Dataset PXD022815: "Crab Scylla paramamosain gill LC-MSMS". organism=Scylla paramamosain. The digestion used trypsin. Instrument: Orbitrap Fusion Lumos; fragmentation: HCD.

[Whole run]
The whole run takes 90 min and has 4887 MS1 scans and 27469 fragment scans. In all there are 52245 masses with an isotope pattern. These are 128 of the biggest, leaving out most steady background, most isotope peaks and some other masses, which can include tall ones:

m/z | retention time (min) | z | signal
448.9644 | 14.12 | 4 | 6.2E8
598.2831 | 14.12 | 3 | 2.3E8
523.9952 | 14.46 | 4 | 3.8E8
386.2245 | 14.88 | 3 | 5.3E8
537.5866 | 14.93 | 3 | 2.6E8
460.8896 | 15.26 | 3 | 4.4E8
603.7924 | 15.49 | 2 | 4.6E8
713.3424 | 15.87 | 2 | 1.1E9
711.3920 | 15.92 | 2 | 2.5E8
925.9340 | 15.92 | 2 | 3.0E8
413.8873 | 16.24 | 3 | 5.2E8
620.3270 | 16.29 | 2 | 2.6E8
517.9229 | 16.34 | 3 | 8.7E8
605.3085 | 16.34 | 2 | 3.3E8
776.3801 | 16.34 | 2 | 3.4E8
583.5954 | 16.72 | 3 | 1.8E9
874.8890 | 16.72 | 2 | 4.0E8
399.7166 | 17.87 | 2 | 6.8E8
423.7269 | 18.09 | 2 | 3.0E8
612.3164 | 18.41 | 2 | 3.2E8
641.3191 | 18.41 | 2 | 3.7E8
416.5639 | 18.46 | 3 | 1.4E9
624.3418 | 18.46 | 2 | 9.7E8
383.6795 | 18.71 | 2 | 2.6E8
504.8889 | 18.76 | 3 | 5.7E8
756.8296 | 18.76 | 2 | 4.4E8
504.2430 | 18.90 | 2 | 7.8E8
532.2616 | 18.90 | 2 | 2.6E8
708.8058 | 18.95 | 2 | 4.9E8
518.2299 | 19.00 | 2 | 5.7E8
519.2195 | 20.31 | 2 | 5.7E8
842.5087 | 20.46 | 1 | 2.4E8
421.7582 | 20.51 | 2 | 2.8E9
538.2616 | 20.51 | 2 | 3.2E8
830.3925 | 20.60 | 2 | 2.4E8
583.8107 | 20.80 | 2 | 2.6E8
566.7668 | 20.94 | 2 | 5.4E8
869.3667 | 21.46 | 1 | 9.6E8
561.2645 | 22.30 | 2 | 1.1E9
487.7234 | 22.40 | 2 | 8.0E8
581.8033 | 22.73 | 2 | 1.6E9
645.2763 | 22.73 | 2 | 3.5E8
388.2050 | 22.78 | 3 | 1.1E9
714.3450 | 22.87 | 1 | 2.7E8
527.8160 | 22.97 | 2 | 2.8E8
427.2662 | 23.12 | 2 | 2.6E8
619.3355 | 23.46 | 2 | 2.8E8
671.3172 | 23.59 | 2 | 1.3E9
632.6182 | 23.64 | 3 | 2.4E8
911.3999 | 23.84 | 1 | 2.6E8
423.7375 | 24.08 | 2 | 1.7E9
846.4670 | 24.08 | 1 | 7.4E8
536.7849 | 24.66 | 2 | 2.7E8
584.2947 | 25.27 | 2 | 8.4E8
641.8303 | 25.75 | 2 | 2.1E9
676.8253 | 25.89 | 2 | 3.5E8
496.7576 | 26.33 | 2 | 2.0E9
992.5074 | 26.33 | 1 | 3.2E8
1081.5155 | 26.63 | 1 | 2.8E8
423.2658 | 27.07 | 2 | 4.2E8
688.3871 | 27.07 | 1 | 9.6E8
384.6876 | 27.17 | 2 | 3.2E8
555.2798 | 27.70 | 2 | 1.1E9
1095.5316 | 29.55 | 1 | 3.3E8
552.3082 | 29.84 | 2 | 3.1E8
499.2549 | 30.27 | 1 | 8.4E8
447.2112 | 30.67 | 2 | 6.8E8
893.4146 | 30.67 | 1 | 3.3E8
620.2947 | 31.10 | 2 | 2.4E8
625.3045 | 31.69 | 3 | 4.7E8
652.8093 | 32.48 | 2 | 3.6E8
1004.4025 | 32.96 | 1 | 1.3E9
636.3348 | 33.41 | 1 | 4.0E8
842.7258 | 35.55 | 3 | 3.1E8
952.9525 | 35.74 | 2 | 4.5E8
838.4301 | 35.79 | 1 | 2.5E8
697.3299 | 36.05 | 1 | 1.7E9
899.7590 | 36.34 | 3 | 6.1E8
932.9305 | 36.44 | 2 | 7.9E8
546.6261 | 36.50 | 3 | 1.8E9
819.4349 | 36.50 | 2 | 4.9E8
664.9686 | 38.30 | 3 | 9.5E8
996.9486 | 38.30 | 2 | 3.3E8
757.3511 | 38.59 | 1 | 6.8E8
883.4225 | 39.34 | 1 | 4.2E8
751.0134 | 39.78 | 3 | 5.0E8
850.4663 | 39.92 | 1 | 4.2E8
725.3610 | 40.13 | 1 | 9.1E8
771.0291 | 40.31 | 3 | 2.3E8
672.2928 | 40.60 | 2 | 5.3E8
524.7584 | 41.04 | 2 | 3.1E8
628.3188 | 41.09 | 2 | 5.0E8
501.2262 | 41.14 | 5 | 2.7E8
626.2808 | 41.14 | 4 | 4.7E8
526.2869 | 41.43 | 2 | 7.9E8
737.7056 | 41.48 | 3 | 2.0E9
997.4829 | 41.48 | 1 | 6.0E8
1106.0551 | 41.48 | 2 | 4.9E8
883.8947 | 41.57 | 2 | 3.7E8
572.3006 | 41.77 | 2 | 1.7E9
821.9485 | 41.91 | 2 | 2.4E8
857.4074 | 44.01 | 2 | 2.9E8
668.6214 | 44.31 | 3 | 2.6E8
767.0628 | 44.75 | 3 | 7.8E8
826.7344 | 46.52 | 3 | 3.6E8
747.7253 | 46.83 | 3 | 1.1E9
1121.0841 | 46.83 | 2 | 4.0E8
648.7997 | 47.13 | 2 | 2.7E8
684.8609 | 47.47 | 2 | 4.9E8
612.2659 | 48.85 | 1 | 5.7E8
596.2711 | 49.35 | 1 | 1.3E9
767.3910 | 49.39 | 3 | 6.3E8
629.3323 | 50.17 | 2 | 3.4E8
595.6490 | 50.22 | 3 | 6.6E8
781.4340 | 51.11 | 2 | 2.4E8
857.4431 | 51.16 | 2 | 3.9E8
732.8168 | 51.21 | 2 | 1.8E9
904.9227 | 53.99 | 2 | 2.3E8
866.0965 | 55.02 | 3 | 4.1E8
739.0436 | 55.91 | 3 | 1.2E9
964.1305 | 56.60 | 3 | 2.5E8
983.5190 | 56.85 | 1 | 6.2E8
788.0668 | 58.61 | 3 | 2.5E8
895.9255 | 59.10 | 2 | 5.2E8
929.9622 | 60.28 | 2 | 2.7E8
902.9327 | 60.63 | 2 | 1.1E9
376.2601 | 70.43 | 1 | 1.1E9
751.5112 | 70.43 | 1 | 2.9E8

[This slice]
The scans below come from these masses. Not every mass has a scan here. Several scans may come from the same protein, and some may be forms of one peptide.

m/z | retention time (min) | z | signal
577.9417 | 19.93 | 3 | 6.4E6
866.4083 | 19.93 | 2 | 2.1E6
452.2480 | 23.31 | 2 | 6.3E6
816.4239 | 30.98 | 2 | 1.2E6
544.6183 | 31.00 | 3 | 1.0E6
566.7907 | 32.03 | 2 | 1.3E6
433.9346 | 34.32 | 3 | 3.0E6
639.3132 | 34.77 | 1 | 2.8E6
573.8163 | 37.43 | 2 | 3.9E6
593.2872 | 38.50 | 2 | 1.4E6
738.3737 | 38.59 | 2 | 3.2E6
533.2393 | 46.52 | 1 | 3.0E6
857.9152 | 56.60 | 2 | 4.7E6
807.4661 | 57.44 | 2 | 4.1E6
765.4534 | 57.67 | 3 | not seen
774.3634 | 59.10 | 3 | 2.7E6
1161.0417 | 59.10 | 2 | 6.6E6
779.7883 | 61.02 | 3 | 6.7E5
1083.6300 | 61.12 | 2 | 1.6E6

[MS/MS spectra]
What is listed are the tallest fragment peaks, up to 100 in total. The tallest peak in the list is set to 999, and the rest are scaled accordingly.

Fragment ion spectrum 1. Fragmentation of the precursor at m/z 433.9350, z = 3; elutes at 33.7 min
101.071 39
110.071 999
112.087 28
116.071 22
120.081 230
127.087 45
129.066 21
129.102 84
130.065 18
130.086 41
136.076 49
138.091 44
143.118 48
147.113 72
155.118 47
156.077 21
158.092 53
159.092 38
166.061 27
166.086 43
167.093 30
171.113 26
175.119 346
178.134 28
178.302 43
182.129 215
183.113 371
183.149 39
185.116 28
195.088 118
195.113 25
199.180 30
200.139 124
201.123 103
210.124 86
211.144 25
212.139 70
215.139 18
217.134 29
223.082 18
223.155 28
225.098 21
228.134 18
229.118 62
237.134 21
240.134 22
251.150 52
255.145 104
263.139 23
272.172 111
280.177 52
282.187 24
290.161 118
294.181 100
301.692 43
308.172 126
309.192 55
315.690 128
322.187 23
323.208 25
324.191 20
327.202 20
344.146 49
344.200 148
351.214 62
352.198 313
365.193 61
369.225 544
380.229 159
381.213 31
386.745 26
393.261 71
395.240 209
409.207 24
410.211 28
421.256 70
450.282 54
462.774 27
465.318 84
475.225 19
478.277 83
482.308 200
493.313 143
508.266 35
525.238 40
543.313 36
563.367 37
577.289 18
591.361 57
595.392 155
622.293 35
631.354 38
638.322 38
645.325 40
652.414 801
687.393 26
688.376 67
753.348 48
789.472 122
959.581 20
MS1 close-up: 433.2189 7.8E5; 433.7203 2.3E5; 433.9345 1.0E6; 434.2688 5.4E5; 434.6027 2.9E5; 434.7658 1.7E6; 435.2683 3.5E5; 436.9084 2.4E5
Explained peaks:
ion	m/z
y1	175.119
y2	272.172
y3	369.225
y3(2+)	185.116
y4	482.308
y5	595.392
y6	652.414
y7	789.472
y7(2+)	395.240
y9	959.581
b2	228.134
y1-NH3	158.092
y2-NH3	255.145
y3-H2O	351.214
y3-NH3	352.198
b2-H2O	210.124
b3-H2O	323.208
b3-NH3	324.191
b4-H2O	380.229
b4-NH3	381.213
b5-H2O	493.313
b6-NH3	631.354
b6-H2O(2+)	315.690
b7-H2O	687.393
b7-NH3	688.376
b7-H2O(2+)	344.200
a1	101.071
a2	200.139
int(LG-CO)	143.118
int(HG-CO)	167.093
int(LG)	171.113
int(IP-CO)	183.149
int(HG)	195.088
int(PP)	195.113
int(IP)	211.144
int(LH-CO)	223.155
int(LH)	251.150
int(GLH)	308.172
int(GLHG)	365.193
int(LGLH)	421.256
imm. H	110.071
imm. R-NH3	112.087
Putative peptide: QVLGLHGLIPPR (prob. 99%)

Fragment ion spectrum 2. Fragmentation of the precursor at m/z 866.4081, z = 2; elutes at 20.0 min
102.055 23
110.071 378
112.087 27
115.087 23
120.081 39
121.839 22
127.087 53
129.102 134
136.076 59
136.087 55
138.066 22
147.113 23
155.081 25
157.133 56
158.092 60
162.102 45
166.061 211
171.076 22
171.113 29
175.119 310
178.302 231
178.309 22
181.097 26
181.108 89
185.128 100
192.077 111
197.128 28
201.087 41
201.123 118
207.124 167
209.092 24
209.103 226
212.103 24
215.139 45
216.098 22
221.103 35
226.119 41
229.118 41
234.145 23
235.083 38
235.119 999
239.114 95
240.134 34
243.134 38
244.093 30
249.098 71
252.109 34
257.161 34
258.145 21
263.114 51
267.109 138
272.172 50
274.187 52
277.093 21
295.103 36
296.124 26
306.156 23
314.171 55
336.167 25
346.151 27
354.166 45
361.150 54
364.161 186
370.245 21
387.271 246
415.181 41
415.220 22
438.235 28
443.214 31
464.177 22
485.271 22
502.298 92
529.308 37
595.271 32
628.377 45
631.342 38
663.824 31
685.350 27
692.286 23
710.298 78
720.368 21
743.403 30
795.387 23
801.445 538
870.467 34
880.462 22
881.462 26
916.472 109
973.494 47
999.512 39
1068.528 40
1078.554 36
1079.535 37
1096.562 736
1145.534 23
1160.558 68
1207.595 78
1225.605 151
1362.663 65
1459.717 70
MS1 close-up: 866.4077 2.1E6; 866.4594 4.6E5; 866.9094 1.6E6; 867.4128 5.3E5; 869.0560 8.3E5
Explained peaks:
ion	m/z
y1	175.119
y2	274.187
y3	387.271
y4	502.298
y5	631.342
y7	801.445
y8	916.472
y10	1160.558
b2	209.103
b3	306.156
b4	443.214
y1-NH3	158.092
y2-NH3	257.161
y3-NH3	370.245
y4-NH3	485.271
y9-CH4SO	999.512
y10-CH4SO	1096.562
y11-CH4SO	1225.605
y12-CH4SO	1362.663
y13-CH4SO	1459.717
a2	181.108
a4	415.220
int(PHE-H2O)	346.151
int(PHE)	364.161
int(DGLE)	415.181
imm. E	102.055
imm. H	110.071
imm. R-NH3	112.087
Putative peptide: AHPHEPM[Oxidation]DGLEDIVR (prob. 95%)

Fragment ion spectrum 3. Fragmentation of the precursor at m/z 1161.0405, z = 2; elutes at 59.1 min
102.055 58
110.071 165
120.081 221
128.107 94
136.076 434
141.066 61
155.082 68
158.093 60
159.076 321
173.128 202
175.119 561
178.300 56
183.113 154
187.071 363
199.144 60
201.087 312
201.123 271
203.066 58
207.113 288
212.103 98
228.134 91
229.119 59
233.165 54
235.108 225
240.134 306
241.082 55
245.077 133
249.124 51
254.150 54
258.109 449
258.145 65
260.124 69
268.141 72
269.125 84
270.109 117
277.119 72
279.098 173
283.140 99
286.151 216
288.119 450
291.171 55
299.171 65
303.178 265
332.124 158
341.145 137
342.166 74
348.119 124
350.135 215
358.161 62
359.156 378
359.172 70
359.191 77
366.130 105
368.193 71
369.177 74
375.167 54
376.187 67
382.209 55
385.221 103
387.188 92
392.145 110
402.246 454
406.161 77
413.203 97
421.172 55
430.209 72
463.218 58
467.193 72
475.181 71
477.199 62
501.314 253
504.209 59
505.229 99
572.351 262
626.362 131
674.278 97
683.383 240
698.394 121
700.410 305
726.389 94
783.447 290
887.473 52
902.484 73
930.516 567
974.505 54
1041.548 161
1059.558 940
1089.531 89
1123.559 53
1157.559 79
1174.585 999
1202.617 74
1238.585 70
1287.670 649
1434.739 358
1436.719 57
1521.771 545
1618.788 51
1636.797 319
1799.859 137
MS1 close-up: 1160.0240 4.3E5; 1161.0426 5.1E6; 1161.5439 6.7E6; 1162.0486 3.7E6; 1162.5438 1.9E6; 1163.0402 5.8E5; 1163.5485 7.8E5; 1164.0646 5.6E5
Explained peaks:
ion	m/z
y1	175.119
y2	303.178
y3	402.246
y4	501.314
y5	572.351
y6	700.410
y9	1123.559
y10	1238.585
b2	201.123
b3	258.145
b4	387.188
y1-NH3	158.093
y2-NH3	286.151
y3-NH3	385.221
y6-NH3	683.383
y7-CH4SO	783.447
y8-CH4SO	930.516
y9-CH4SO	1059.558
y10-CH4SO	1174.585
y11-CH4SO	1287.670
y12-CH4SO	1434.739
y13-CH4SO	1521.771
y14-CH4SO	1636.797
y15-CH4SO	1799.859
b2-H2O	183.113
b3-H2O	240.134
b4-H2O	369.177
a2	173.128
a4	359.191
int(GEA)	258.109
int(TGE-H2O)	270.109
int(TGE)	288.119
int(QAV)	299.171
int(YDS-H2O)	348.119
int(AYD)	350.135
int(IDE)	358.161
int(TGEA)	359.156
int(YDS)	366.130
int(FID)	376.187
int(DEF)	392.145
int(GEAY)	421.172
int(DSFI)	463.218
int(FIDE)	505.229
imm. E	102.055
imm. F	120.081
imm. Y	136.076
Putative peptide: VTGEAYDSFIDEFM[Oxidation]QAVVQR (prob. 99%)

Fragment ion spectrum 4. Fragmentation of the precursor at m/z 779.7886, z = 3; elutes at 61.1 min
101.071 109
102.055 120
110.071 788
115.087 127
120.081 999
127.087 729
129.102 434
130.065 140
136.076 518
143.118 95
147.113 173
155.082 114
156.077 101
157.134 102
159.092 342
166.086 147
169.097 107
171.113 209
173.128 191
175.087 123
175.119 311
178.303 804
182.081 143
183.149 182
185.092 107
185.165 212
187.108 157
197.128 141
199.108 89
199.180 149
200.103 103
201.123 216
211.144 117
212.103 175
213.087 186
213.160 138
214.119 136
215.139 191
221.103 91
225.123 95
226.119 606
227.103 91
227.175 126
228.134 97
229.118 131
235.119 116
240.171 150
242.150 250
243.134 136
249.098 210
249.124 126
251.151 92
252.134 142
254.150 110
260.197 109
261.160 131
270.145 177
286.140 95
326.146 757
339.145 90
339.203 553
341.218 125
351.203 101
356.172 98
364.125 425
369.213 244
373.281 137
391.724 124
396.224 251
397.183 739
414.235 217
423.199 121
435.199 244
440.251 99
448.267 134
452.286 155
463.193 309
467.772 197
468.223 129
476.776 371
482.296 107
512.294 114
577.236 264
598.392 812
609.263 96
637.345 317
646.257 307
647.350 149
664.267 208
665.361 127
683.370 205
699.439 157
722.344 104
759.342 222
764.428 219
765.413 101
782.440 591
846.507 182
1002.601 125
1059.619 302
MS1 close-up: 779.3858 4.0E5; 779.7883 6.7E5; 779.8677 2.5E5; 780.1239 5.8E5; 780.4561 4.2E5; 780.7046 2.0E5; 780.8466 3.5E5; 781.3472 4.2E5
Explained peaks:
ion	m/z
y1	147.113
y2	260.197
y3	373.281
y5	598.392
y6	699.439
y7	846.507
y9	1002.601
y10	1059.619
b2	243.134
b3	414.235
b6	683.370
b7	782.440
b7(2+)	391.724
b8(2+)	448.267
b9(2+)	476.776
b10(2+)	512.294
y1-H2O	129.102
y6-H2O(2+)	341.218
b2-H2O	225.123
b3-H2O	396.224
b3-NH3(2+)	199.108
b6-H2O	665.361
b7-H2O	764.428
b7-NH3	765.413
b9-H2O(2+)	467.772
a1	102.055
a2	215.139
int(GAA)	200.103
int(AAA)	214.119
int(IGG)	228.134
int(IGA)	242.150
int(PTA-H2O)	252.134
int(PTA)	270.145
int(PQL)	339.203
int(PTAV)	369.213
int(TPQL)	440.251
int(PQLL)	452.286
int(PTAVI)	482.296
imm. Q	101.071
imm. F	120.081
Putative peptide: ELK[Carbamyl]PTAVIGAAAIGGVFTPQLLK (prob. 85%); [Carbamyl]-ELKPTAVIGAAAIGGVFTPQLLK (prob. 5%)

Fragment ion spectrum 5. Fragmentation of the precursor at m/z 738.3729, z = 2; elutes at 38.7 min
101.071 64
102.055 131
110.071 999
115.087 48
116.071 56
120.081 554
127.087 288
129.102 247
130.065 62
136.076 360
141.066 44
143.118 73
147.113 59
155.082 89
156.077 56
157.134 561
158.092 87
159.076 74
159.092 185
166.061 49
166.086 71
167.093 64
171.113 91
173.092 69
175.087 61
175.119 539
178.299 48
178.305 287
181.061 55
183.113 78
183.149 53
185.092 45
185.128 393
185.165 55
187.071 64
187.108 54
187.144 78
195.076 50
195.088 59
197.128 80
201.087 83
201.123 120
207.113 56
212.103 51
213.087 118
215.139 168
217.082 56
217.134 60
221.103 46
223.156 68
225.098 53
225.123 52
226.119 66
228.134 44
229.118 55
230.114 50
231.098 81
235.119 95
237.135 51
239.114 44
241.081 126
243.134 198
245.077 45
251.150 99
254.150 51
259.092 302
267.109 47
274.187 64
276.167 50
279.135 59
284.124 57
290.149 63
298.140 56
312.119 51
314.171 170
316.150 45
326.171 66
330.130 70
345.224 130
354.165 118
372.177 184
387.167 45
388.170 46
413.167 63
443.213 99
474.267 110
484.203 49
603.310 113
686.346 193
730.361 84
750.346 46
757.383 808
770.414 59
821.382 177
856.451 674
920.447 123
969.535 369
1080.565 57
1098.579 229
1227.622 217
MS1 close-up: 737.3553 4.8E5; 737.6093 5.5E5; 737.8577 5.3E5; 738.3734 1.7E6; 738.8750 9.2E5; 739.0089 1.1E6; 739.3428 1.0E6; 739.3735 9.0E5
Explained peaks:
ion	m/z
y1	175.119
y2	274.187
y3	345.224
y4	474.267
y5	603.310
y6	750.346
y7	821.382
y8	920.447
b2	185.128
b3	314.171
b4	443.213
y1-NH3	158.092
y6-CH4SO	686.346
y7-CH4SO	757.383
y8-CH4SO	856.451
y9-CH4SO	969.535
y10-CH4SO	1098.579
y11-CH4SO	1227.622
a2	157.134
imm. E	102.055
Putative peptide: ALEELVAM[Oxidation]EEAVR (prob. 99%)

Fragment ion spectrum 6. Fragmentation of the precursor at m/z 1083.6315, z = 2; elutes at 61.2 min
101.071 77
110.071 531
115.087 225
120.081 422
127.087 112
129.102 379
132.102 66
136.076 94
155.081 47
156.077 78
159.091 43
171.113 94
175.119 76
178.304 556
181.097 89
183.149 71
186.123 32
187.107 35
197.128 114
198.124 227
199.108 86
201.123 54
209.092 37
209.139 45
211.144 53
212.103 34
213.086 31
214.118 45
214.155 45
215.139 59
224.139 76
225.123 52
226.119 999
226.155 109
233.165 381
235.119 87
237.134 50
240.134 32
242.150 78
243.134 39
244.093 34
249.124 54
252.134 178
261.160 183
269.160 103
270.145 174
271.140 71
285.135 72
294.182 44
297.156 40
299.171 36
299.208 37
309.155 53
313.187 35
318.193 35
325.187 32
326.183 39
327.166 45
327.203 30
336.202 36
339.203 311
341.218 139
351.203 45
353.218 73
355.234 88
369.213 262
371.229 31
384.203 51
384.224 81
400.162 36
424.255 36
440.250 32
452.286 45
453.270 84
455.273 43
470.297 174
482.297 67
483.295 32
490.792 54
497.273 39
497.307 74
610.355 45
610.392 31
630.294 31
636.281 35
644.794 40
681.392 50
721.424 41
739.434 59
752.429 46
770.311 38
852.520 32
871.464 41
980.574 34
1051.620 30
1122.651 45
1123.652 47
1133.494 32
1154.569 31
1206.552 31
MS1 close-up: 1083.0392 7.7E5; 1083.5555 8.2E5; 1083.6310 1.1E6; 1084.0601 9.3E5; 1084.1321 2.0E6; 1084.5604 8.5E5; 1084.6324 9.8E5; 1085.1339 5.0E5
Explained peaks:
ion	m/z
y1	132.102
y4	470.297
b2	243.134
b3	371.229
b7	739.434
b8	852.520
b10	980.574
b11	1051.620
b12	1122.651
y3-H2O	355.234
y4-H2O	452.286
y4-NH3	453.270
b2-H2O	225.123
b3-H2O	353.218
b7-H2O	721.424
a2	215.139
imm. Q	101.071
imm. F	120.081
b12 13C	1123.652
Putative peptide: ELKPTAVIGAAAIGGVFTPQLL (prob. 80%)

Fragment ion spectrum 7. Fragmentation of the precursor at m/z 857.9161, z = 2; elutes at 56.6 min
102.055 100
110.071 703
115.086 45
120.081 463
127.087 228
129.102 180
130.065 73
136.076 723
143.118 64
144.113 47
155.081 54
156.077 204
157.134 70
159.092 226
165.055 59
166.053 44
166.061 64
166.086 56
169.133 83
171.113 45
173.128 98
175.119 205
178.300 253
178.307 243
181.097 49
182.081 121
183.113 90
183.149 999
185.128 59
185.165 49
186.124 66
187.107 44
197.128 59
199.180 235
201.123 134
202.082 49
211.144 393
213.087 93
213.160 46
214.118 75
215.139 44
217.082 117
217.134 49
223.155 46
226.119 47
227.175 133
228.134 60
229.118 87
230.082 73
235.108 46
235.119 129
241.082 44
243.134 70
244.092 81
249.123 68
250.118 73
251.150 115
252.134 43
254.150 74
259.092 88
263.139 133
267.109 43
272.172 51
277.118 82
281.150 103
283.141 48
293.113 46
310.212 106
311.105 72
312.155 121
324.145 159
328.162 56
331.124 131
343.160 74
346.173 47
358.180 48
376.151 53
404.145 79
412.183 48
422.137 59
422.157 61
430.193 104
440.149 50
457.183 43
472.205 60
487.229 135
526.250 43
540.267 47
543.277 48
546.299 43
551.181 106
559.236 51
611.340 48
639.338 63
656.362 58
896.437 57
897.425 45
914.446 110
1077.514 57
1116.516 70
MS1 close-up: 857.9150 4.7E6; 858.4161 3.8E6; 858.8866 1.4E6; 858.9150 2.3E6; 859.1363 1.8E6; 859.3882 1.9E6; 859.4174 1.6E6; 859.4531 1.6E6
Explained peaks:
ion	m/z
y1	182.081
y2	281.150
b2	227.175
b6	656.362
b8	914.446
b9	1077.514
y2-H2O	263.139
b5-NH3	540.267
b6-NH3	639.338
b8-H2O	896.437
b8-NH3	897.425
a2	199.180
imm. E	102.055
imm. Y	136.076
Putative peptide: LLSENVEEYM[Oxidation]PIVY (prob. 80%); LLSENVEEYMP[Oxidation]IVY (prob. 5%)

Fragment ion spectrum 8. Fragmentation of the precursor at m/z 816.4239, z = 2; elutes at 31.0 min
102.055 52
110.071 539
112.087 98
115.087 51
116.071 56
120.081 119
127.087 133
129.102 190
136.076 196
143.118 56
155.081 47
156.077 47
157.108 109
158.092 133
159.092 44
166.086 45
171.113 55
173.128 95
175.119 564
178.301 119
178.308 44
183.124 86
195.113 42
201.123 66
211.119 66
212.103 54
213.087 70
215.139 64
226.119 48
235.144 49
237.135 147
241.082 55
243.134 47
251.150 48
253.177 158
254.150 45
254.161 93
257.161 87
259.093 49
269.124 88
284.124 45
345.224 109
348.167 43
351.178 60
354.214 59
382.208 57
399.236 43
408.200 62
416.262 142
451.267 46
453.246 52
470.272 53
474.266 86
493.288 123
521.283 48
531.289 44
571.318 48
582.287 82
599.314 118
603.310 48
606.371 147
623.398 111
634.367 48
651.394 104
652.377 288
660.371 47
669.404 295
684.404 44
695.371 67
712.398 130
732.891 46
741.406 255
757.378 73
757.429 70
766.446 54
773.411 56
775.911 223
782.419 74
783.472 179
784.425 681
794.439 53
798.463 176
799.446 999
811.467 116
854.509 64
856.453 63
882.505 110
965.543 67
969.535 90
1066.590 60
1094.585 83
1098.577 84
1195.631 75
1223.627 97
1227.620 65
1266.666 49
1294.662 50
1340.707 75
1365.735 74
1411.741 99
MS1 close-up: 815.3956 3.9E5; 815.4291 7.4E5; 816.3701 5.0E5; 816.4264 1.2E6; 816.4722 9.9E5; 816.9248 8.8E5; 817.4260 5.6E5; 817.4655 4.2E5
Compared with scan 5, the neutral mass is about 156.10 Da heavier. Recurring here: scan 5's y1, y3, y4 and y5. Moved by the same mass: that scan's b3 to 470.272 (b4 here), b4 to 599.314 (b5 here).
Explained peaks:
ion	m/z
y1	175.119
y3	345.224
y4	474.266
y5	603.310
b4	470.272
b5	599.314
b6	712.398
b7	811.467
b8	882.505
y1-H2O	157.108
y1-NH3	158.092
y2-NH3	257.161
y7-CH4SO	757.378
y8-CH4SO	856.453
y9-CH4SO	969.535
y10-CH4SO	1098.577
y11-CH4SO	1227.620
y12-CH4SO	1340.707
y13-CH4SO	1411.741
b2-NH3	211.119
b4-NH3	453.246
b5-NH3	582.287
b6-NH3	695.371
b7-NH3	794.439
b9-CH4SO	965.543
b10-CH4SO	1094.585
b11-CH4SO	1223.627
b12-CH4SO	1294.662
a5	571.318
a6	684.404
a7	783.472
a8	854.509
parent-CH4SO(2+)	784.425
imm. E	102.055
imm. R-NH3	112.087
Putative peptide: RALEELVAM[Oxidation]EEAVR (prob. 99%)

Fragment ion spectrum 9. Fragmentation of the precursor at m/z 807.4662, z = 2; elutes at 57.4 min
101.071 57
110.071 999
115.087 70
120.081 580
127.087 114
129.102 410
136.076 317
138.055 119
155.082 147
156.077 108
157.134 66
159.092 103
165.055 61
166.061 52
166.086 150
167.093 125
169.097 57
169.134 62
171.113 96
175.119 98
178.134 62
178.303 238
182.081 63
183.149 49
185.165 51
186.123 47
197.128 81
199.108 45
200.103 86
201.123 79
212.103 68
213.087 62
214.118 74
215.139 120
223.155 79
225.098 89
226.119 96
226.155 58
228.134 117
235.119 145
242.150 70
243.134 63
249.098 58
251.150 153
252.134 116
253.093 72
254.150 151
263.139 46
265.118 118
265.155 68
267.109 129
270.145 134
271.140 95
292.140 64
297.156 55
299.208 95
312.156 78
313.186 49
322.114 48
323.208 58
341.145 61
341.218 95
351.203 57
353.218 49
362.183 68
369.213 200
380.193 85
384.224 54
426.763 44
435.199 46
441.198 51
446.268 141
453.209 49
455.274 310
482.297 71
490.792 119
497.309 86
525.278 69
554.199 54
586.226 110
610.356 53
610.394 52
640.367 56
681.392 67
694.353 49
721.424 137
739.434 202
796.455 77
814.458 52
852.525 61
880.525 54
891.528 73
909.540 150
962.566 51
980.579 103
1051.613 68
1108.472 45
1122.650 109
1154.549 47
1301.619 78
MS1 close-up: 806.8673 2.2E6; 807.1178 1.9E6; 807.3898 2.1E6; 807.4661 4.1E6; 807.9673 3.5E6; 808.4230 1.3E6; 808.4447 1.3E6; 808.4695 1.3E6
Explained peaks:
ion	m/z
y1	166.086
y2	265.155
b2	243.134
b6	640.367
b7	739.434
b8	852.525
b8(2+)	426.763
b9	909.540
b9(2+)	455.274
b10	980.579
b10(2+)	490.792
b11	1051.613
b12	1122.650
b3-H2O	353.218
b7-H2O	721.424
b9-H2O	891.528
b9-H2O(2+)	446.268
b10-H2O	962.566
a2	215.139
int(GAA)	200.103
int(AAA)	214.118
int(IGG)	228.134
int(IGA)	242.150
int(PTA-H2O)	252.134
int(PTA)	270.145
int(GAAA)	271.140
int(IGAA)	313.186
int(AVIG)	341.218
int(PTAV)	369.213
int(PTAVI)	482.297
imm. F	120.081
Putative peptide: ELKPTAVIGAAAIGGVF (prob. 99%)

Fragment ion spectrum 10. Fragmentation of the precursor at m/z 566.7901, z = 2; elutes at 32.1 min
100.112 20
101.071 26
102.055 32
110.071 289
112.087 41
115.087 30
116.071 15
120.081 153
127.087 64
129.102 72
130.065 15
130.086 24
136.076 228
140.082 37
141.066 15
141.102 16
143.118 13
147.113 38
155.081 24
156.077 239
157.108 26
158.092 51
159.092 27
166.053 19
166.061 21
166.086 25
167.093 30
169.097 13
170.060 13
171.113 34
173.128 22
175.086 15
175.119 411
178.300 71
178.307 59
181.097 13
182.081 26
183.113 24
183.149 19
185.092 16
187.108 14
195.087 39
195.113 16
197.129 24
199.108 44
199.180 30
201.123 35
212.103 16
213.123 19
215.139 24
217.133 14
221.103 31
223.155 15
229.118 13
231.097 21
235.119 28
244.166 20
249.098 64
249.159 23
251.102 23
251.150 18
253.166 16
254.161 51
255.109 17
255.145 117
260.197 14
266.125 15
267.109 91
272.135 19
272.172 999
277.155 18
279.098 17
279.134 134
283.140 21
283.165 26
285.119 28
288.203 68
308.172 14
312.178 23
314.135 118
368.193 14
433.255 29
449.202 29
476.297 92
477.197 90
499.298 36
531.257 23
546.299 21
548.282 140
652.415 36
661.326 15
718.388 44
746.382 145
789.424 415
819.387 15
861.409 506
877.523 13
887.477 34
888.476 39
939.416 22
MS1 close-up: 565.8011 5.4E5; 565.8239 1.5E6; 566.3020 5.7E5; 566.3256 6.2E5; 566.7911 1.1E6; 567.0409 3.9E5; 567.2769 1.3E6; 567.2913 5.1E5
Explained peaks:
ion	m/z
y1	175.119
y2	272.172
b2	199.108
b3	314.135
b4	477.197
b6	746.382
b7	861.409
y1-H2O	157.108
y1-NH3	158.092
y2-H2O	254.161
y2-NH3	255.145
b2-H2O	181.097
a2	171.113
a4	449.202
a6	718.388
int(ID-CO)	201.123
int(ID)	229.118
int(YL-CO)	249.159
int(DY-CO)	251.102
int(RD)	272.135
int(YL)	277.155
int(DY)	279.098
int(YLR)	433.255
int(DYLR)	548.282
imm. R-NH3	112.087
imm. Y	136.076
Putative peptide: [Formyl]-GIDYLRDPR (prob. 80%)

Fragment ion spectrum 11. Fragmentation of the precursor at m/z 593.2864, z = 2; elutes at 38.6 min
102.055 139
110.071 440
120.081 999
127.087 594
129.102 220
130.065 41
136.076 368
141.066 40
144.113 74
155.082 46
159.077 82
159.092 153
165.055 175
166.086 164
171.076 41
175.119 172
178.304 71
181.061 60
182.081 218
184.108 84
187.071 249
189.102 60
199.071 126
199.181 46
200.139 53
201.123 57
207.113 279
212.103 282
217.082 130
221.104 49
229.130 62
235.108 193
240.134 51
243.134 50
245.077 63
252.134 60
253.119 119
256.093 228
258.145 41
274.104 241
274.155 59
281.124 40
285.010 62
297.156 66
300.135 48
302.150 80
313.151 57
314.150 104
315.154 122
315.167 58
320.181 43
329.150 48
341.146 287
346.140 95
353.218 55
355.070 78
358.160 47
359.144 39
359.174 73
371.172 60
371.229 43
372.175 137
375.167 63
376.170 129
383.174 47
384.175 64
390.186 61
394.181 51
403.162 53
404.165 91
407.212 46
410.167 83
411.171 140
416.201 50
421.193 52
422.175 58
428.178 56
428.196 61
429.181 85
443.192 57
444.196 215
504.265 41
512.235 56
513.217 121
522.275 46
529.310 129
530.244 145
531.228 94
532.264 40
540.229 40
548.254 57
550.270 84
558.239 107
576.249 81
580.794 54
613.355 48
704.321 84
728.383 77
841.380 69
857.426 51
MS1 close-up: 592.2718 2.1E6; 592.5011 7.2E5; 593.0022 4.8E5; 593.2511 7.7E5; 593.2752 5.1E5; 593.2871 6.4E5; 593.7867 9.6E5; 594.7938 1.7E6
Explained peaks:
ion	m/z
y1	182.081
y2	329.150
b2	258.145
b3	371.229
b5	613.355
b6	728.383
b7	857.426
b2-H2O	240.134
b3-H2O	353.218
imm. E	102.055
imm. F	120.081
imm. Y	136.076
Putative peptide: KELLEDEFY (prob. 85%)

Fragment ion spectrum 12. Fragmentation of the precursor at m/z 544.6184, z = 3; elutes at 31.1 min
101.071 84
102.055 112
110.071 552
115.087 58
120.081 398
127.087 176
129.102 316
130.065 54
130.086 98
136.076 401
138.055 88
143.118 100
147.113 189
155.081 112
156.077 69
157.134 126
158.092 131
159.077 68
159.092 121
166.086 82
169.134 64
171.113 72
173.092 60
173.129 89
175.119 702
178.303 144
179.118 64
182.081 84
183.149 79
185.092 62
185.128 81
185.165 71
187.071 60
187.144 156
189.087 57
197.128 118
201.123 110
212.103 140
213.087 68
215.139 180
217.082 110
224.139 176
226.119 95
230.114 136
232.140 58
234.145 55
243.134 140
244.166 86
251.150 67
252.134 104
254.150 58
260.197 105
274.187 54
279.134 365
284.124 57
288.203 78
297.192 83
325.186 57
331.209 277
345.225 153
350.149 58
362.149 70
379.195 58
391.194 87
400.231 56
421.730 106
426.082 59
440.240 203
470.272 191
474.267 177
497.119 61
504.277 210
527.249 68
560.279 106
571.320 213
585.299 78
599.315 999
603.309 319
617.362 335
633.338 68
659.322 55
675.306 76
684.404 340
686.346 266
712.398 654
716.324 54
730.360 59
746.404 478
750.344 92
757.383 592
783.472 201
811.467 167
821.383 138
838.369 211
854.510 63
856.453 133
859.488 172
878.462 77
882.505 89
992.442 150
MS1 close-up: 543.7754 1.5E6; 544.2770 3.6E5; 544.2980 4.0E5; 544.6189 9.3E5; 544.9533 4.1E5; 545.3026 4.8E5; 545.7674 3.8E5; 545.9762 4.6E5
The same neutral mass as scan 8, in a different charge state and at about the same time. The peaks in common include that scan's b5, b6, b7, b8, y1, y3, y4 and y5.
Explained peaks:
ion	m/z
y1	175.119
y2	274.187
y3	345.225
y4	474.267
y5	603.309
y6	750.344
y7	821.383
b4	470.272
b5	599.315
b6	712.398
b7	811.467
b8	882.505
y1-NH3	158.092
y5-H2O	585.299
y6-CH4SO	686.346
y7-CH4SO	757.383
y8-CH4SO	856.453
a5	571.320
a6	684.404
a7	783.472
a8	854.510
imm. E	102.055
Putative peptide: RALEELVAM[Oxidation]EEAVR (prob. 99%)

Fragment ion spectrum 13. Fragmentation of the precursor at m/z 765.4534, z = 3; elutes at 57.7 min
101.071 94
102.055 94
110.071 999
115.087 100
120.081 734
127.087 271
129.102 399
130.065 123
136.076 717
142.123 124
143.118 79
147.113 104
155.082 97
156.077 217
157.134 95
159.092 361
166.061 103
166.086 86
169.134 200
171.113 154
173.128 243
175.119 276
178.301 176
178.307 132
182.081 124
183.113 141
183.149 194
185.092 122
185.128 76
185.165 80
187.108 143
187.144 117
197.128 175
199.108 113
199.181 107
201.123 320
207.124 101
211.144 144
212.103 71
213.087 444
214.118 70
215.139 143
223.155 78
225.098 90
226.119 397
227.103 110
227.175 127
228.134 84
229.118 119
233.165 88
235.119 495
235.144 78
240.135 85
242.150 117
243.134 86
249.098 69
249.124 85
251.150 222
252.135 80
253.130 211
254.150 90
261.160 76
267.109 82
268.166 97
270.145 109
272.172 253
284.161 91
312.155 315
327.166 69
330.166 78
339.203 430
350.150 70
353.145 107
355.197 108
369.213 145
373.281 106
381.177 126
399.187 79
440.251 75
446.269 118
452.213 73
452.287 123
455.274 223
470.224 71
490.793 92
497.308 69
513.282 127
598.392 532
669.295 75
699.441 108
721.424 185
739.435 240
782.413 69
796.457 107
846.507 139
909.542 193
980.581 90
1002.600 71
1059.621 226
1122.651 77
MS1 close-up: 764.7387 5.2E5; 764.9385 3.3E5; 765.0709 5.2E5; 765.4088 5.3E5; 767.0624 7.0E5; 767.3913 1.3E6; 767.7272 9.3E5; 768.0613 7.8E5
Compared with scan 4, the neutral mass is about 43.01 Da lighter. Recurring here: that scan's b2, y1, y3, y5, y6, y7, y9 and y10. Moved by the same mass, divided by the ion's charge: that scan's b7 to 739.435, b9(2+) to 455.274, b10(2+) to 490.793.
Explained peaks:
ion	m/z
y1	147.113
y3	373.281
y3(2+)	187.144
y5	598.392
y6	699.441
y7	846.507
y9	1002.600
y10	1059.621
b2	243.134
b7	739.435
b9	909.542
b9(2+)	455.274
b10	980.581
b10(2+)	490.793
b12	1122.651
y1-H2O	129.102
b7-H2O	721.424
b9-H2O(2+)	446.269
a1	102.055
a2	215.139
int(AAA)	214.118
int(IGG)	228.134
int(IGA)	242.150
int(PTA-H2O)	252.135
int(PTA)	270.145
int(TPQ)	327.166
int(PQL)	339.203
int(PTAV)	369.213
int(TPQL)	440.251
int(PQLL)	452.287
imm. Q	101.071
imm. F	120.081
Putative peptide: ELKPTAVIGAAAIGGVFTPQLLK (prob. 98%)

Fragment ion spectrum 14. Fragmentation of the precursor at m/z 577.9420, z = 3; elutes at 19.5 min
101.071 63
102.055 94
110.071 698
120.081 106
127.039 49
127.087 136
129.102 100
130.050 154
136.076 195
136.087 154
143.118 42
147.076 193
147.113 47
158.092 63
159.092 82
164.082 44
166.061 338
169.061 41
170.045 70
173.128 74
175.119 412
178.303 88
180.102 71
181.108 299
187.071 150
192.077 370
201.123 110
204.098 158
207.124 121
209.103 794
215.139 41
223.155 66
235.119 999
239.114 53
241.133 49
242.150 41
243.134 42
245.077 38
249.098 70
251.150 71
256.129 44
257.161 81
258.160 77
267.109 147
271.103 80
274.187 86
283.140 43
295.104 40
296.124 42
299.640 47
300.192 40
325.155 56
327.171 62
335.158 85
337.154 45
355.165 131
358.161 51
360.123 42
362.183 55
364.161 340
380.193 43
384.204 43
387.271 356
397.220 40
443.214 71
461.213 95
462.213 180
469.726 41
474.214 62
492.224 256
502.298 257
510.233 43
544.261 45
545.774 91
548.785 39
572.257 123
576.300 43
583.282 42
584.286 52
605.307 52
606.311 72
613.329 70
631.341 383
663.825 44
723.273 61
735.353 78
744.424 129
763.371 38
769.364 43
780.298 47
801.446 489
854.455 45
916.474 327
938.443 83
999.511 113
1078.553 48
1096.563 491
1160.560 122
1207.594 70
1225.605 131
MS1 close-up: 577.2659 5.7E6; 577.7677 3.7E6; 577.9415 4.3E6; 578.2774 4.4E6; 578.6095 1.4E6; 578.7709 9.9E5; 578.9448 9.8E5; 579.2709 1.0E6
Same neutral mass as scan 2, in a different charge state and at about the same time. Shared peaks include that scan's y1, y2, y3, y4, y5, y7, y8 and y10.
Explained peaks:
ion	m/z
y1	175.119
y2	274.187
y3	387.271
y4	502.298
y5	631.341
y6	744.424
y7	801.446
y8	916.474
y10	1160.560
b2	209.103
b4	443.214
b5	572.257
b6(2+)	335.158
y1-NH3	158.092
y2-NH3	257.161
y5-H2O	613.329
y9-CH4SO	999.511
y10-CH4SO	1096.563
y11-CH4SO	1225.605
a2	181.108
a5	544.261
int(LED)	358.161
int(PM[Oxidation]D)	360.123
int(PHE)	364.161
int(PHEP)	461.213
int(PHEPM[Oxidation]D)	723.273
imm. E	102.055
imm. H	110.071
Putative peptide: AHPHEPM[Oxidation]DGLEDIVR (prob. 95%)

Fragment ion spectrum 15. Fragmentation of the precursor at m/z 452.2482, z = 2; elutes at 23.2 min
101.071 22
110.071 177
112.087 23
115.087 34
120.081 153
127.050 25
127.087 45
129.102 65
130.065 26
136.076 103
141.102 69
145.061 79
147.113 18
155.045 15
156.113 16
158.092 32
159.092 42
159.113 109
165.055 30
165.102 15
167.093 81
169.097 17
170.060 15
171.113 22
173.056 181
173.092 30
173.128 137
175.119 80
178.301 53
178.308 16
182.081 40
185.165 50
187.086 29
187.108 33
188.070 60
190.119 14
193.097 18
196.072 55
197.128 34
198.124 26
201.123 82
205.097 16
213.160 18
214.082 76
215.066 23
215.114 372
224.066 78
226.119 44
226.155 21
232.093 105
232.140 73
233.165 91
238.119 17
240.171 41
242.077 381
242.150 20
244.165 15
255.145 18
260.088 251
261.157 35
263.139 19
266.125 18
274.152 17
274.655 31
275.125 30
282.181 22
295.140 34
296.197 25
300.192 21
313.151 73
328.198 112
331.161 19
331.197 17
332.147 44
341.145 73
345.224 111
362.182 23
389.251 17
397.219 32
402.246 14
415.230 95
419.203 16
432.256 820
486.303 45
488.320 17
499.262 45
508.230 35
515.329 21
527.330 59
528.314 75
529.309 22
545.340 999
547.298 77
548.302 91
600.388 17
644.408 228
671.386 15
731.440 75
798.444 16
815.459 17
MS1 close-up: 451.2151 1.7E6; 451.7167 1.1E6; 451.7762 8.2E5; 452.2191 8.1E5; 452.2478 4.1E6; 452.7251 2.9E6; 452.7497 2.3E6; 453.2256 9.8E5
Explained peaks:
ion	m/z
y1	175.119
y4	432.256
y5	545.340
y6	644.408
b1	145.061
b2	260.088
y1-NH3	158.092
y4-NH3	415.230
y5-H2O	527.330
y5-NH3	528.314
b2-H2O	242.077
b3-H2O	341.145
a2	232.093
a3	331.161
int(VS-CO)	159.113
int(VS-H2O)	169.097
int(AV)	171.113
int(VL-CO)	185.165
int(VS)	187.108
int(VL)	213.160
imm. R-NH3	112.087
Putative peptide: [Carbamyl]-TDVLAVSR (prob. 90%)

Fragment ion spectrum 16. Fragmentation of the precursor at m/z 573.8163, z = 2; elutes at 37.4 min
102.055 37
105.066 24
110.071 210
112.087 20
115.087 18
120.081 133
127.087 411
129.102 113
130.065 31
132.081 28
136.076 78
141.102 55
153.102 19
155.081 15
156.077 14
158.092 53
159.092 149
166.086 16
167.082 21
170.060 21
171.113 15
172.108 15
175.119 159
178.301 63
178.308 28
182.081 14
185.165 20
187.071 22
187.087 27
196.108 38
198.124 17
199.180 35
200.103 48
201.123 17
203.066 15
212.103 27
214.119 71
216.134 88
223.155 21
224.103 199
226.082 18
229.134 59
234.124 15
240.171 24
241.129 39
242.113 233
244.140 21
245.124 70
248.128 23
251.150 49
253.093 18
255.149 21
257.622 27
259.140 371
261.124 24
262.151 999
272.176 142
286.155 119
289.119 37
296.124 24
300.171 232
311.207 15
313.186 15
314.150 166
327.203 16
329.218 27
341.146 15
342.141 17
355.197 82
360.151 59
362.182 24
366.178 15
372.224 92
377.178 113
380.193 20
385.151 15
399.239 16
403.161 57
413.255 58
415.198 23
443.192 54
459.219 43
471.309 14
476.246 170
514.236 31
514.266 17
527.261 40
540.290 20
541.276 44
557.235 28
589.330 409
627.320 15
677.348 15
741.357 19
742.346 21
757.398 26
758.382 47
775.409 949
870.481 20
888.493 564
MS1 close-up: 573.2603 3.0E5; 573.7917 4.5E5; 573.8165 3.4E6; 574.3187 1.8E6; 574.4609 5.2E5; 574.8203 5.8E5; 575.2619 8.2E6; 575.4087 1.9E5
Explained peaks:
ion	m/z
y1	175.119
y2	262.151
y3	377.178
y4	476.246
y5	589.330
y6	775.409
y7	888.493
b2	259.140
b3	372.224
y1-NH3	158.092
y2-H2O	244.140
y2-NH3	245.124
y3-NH3	360.151
y4-NH3	459.219
y6-H2O	757.398
y6-NH3	758.382
y7-H2O	870.481
b2-H2O	241.129
b2-NH3	242.113
b3-NH3	355.197
b4-H2O	540.290
b4-NH3	541.276
int(DS)	203.066
int(IW-CO)	272.176
int(IW)	300.171
int(WLV)	399.239
int(IWL)	413.255
int(WLVD)	514.266
imm. R-NH3	112.087
imm. W	159.092
Putative peptide: SK[Carbamyl]IWLVDSR (prob. 85%)

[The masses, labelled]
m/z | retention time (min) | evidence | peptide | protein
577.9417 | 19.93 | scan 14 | AHPHEPM[Oxidation]DGLEDIVR | Malic enzyme (A0AAW0SV84)
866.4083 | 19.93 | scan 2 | AHPHEPM[Oxidation]DGLEDIVR | Malic enzyme (A0AAW0SV84)
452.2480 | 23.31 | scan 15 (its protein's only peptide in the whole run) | [Carbamyl]-TDVLAVSR | Endothelin-converting enzyme 1 (A0AAW0T626) (rests on one peptide)
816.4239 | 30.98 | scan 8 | RALEELVAM[Oxidation]EEAVR | Alkaline phosphatase (A0AAW0TCH3)
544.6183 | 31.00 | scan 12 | RALEELVAM[Oxidation]EEAVR | Alkaline phosphatase (A0AAW0TCH3)
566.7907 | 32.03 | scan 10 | [Formyl]-GIDYLRDPR (uncertain) | Malic enzyme (A0AAW0SV84), if the peptide is right
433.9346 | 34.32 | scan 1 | QVLGLHGLIPPR | Malic enzyme (A0AAW0SV84)
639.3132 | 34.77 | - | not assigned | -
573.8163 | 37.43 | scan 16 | SK[Carbamyl]IWLVDSR | Malic enzyme (A0AAW0SV84)
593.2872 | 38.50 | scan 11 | KELLEDEFY | Malic enzyme (A0AAW0SV84)
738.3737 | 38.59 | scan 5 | ALEELVAM[Oxidation]EEAVR | Alkaline phosphatase (A0AAW0TCH3)
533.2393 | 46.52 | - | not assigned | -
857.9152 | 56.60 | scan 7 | LLSENVEEYM[Oxidation]PIVY (site uncertain) | Malic enzyme (A0AAW0SV84)
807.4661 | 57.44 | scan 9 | ELKPTAVIGAAAIGGVF | Malic enzyme (A0AAW0SV84)
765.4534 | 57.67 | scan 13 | ELKPTAVIGAAAIGGVFTPQLLK | Malic enzyme (A0AAW0SV84)
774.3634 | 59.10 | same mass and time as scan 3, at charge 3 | VTGEAYDSFIDEFM[Oxidation]QAVVQR | Malic enzyme (A0AAW0SV84)
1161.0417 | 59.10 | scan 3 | VTGEAYDSFIDEFM[Oxidation]QAVVQR | Malic enzyme (A0AAW0SV84)
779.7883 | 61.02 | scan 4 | ELK[Carbamyl]PTAVIGAAAIGGVFTPQLLK (site uncertain) | Malic enzyme (A0AAW0SV84)
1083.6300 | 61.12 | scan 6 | ELKPTAVIGAAAIGGVFTPQLL (uncertain) | Malic enzyme (A0AAW0SV84), if the peptide is right

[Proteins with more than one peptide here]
- Scans 1, 2, 3, 4, 7, 9, 11, 13, 14 and 16: 8 peptides of Malic enzyme (O3P69_009374, A0AAW0SV84). These scans cover residues 70-81, 123-136, 234-242, 250-269, 363-371 and 391-428 of its 607 residues. Scans 6 and 10 may belong here too.
- Scans 5, 8 and 12: 2 peptides of Alkaline phosphatase (O3P69_009285, A0AAW0TCH3). These scans cover residues 341-354 of its 606 residues.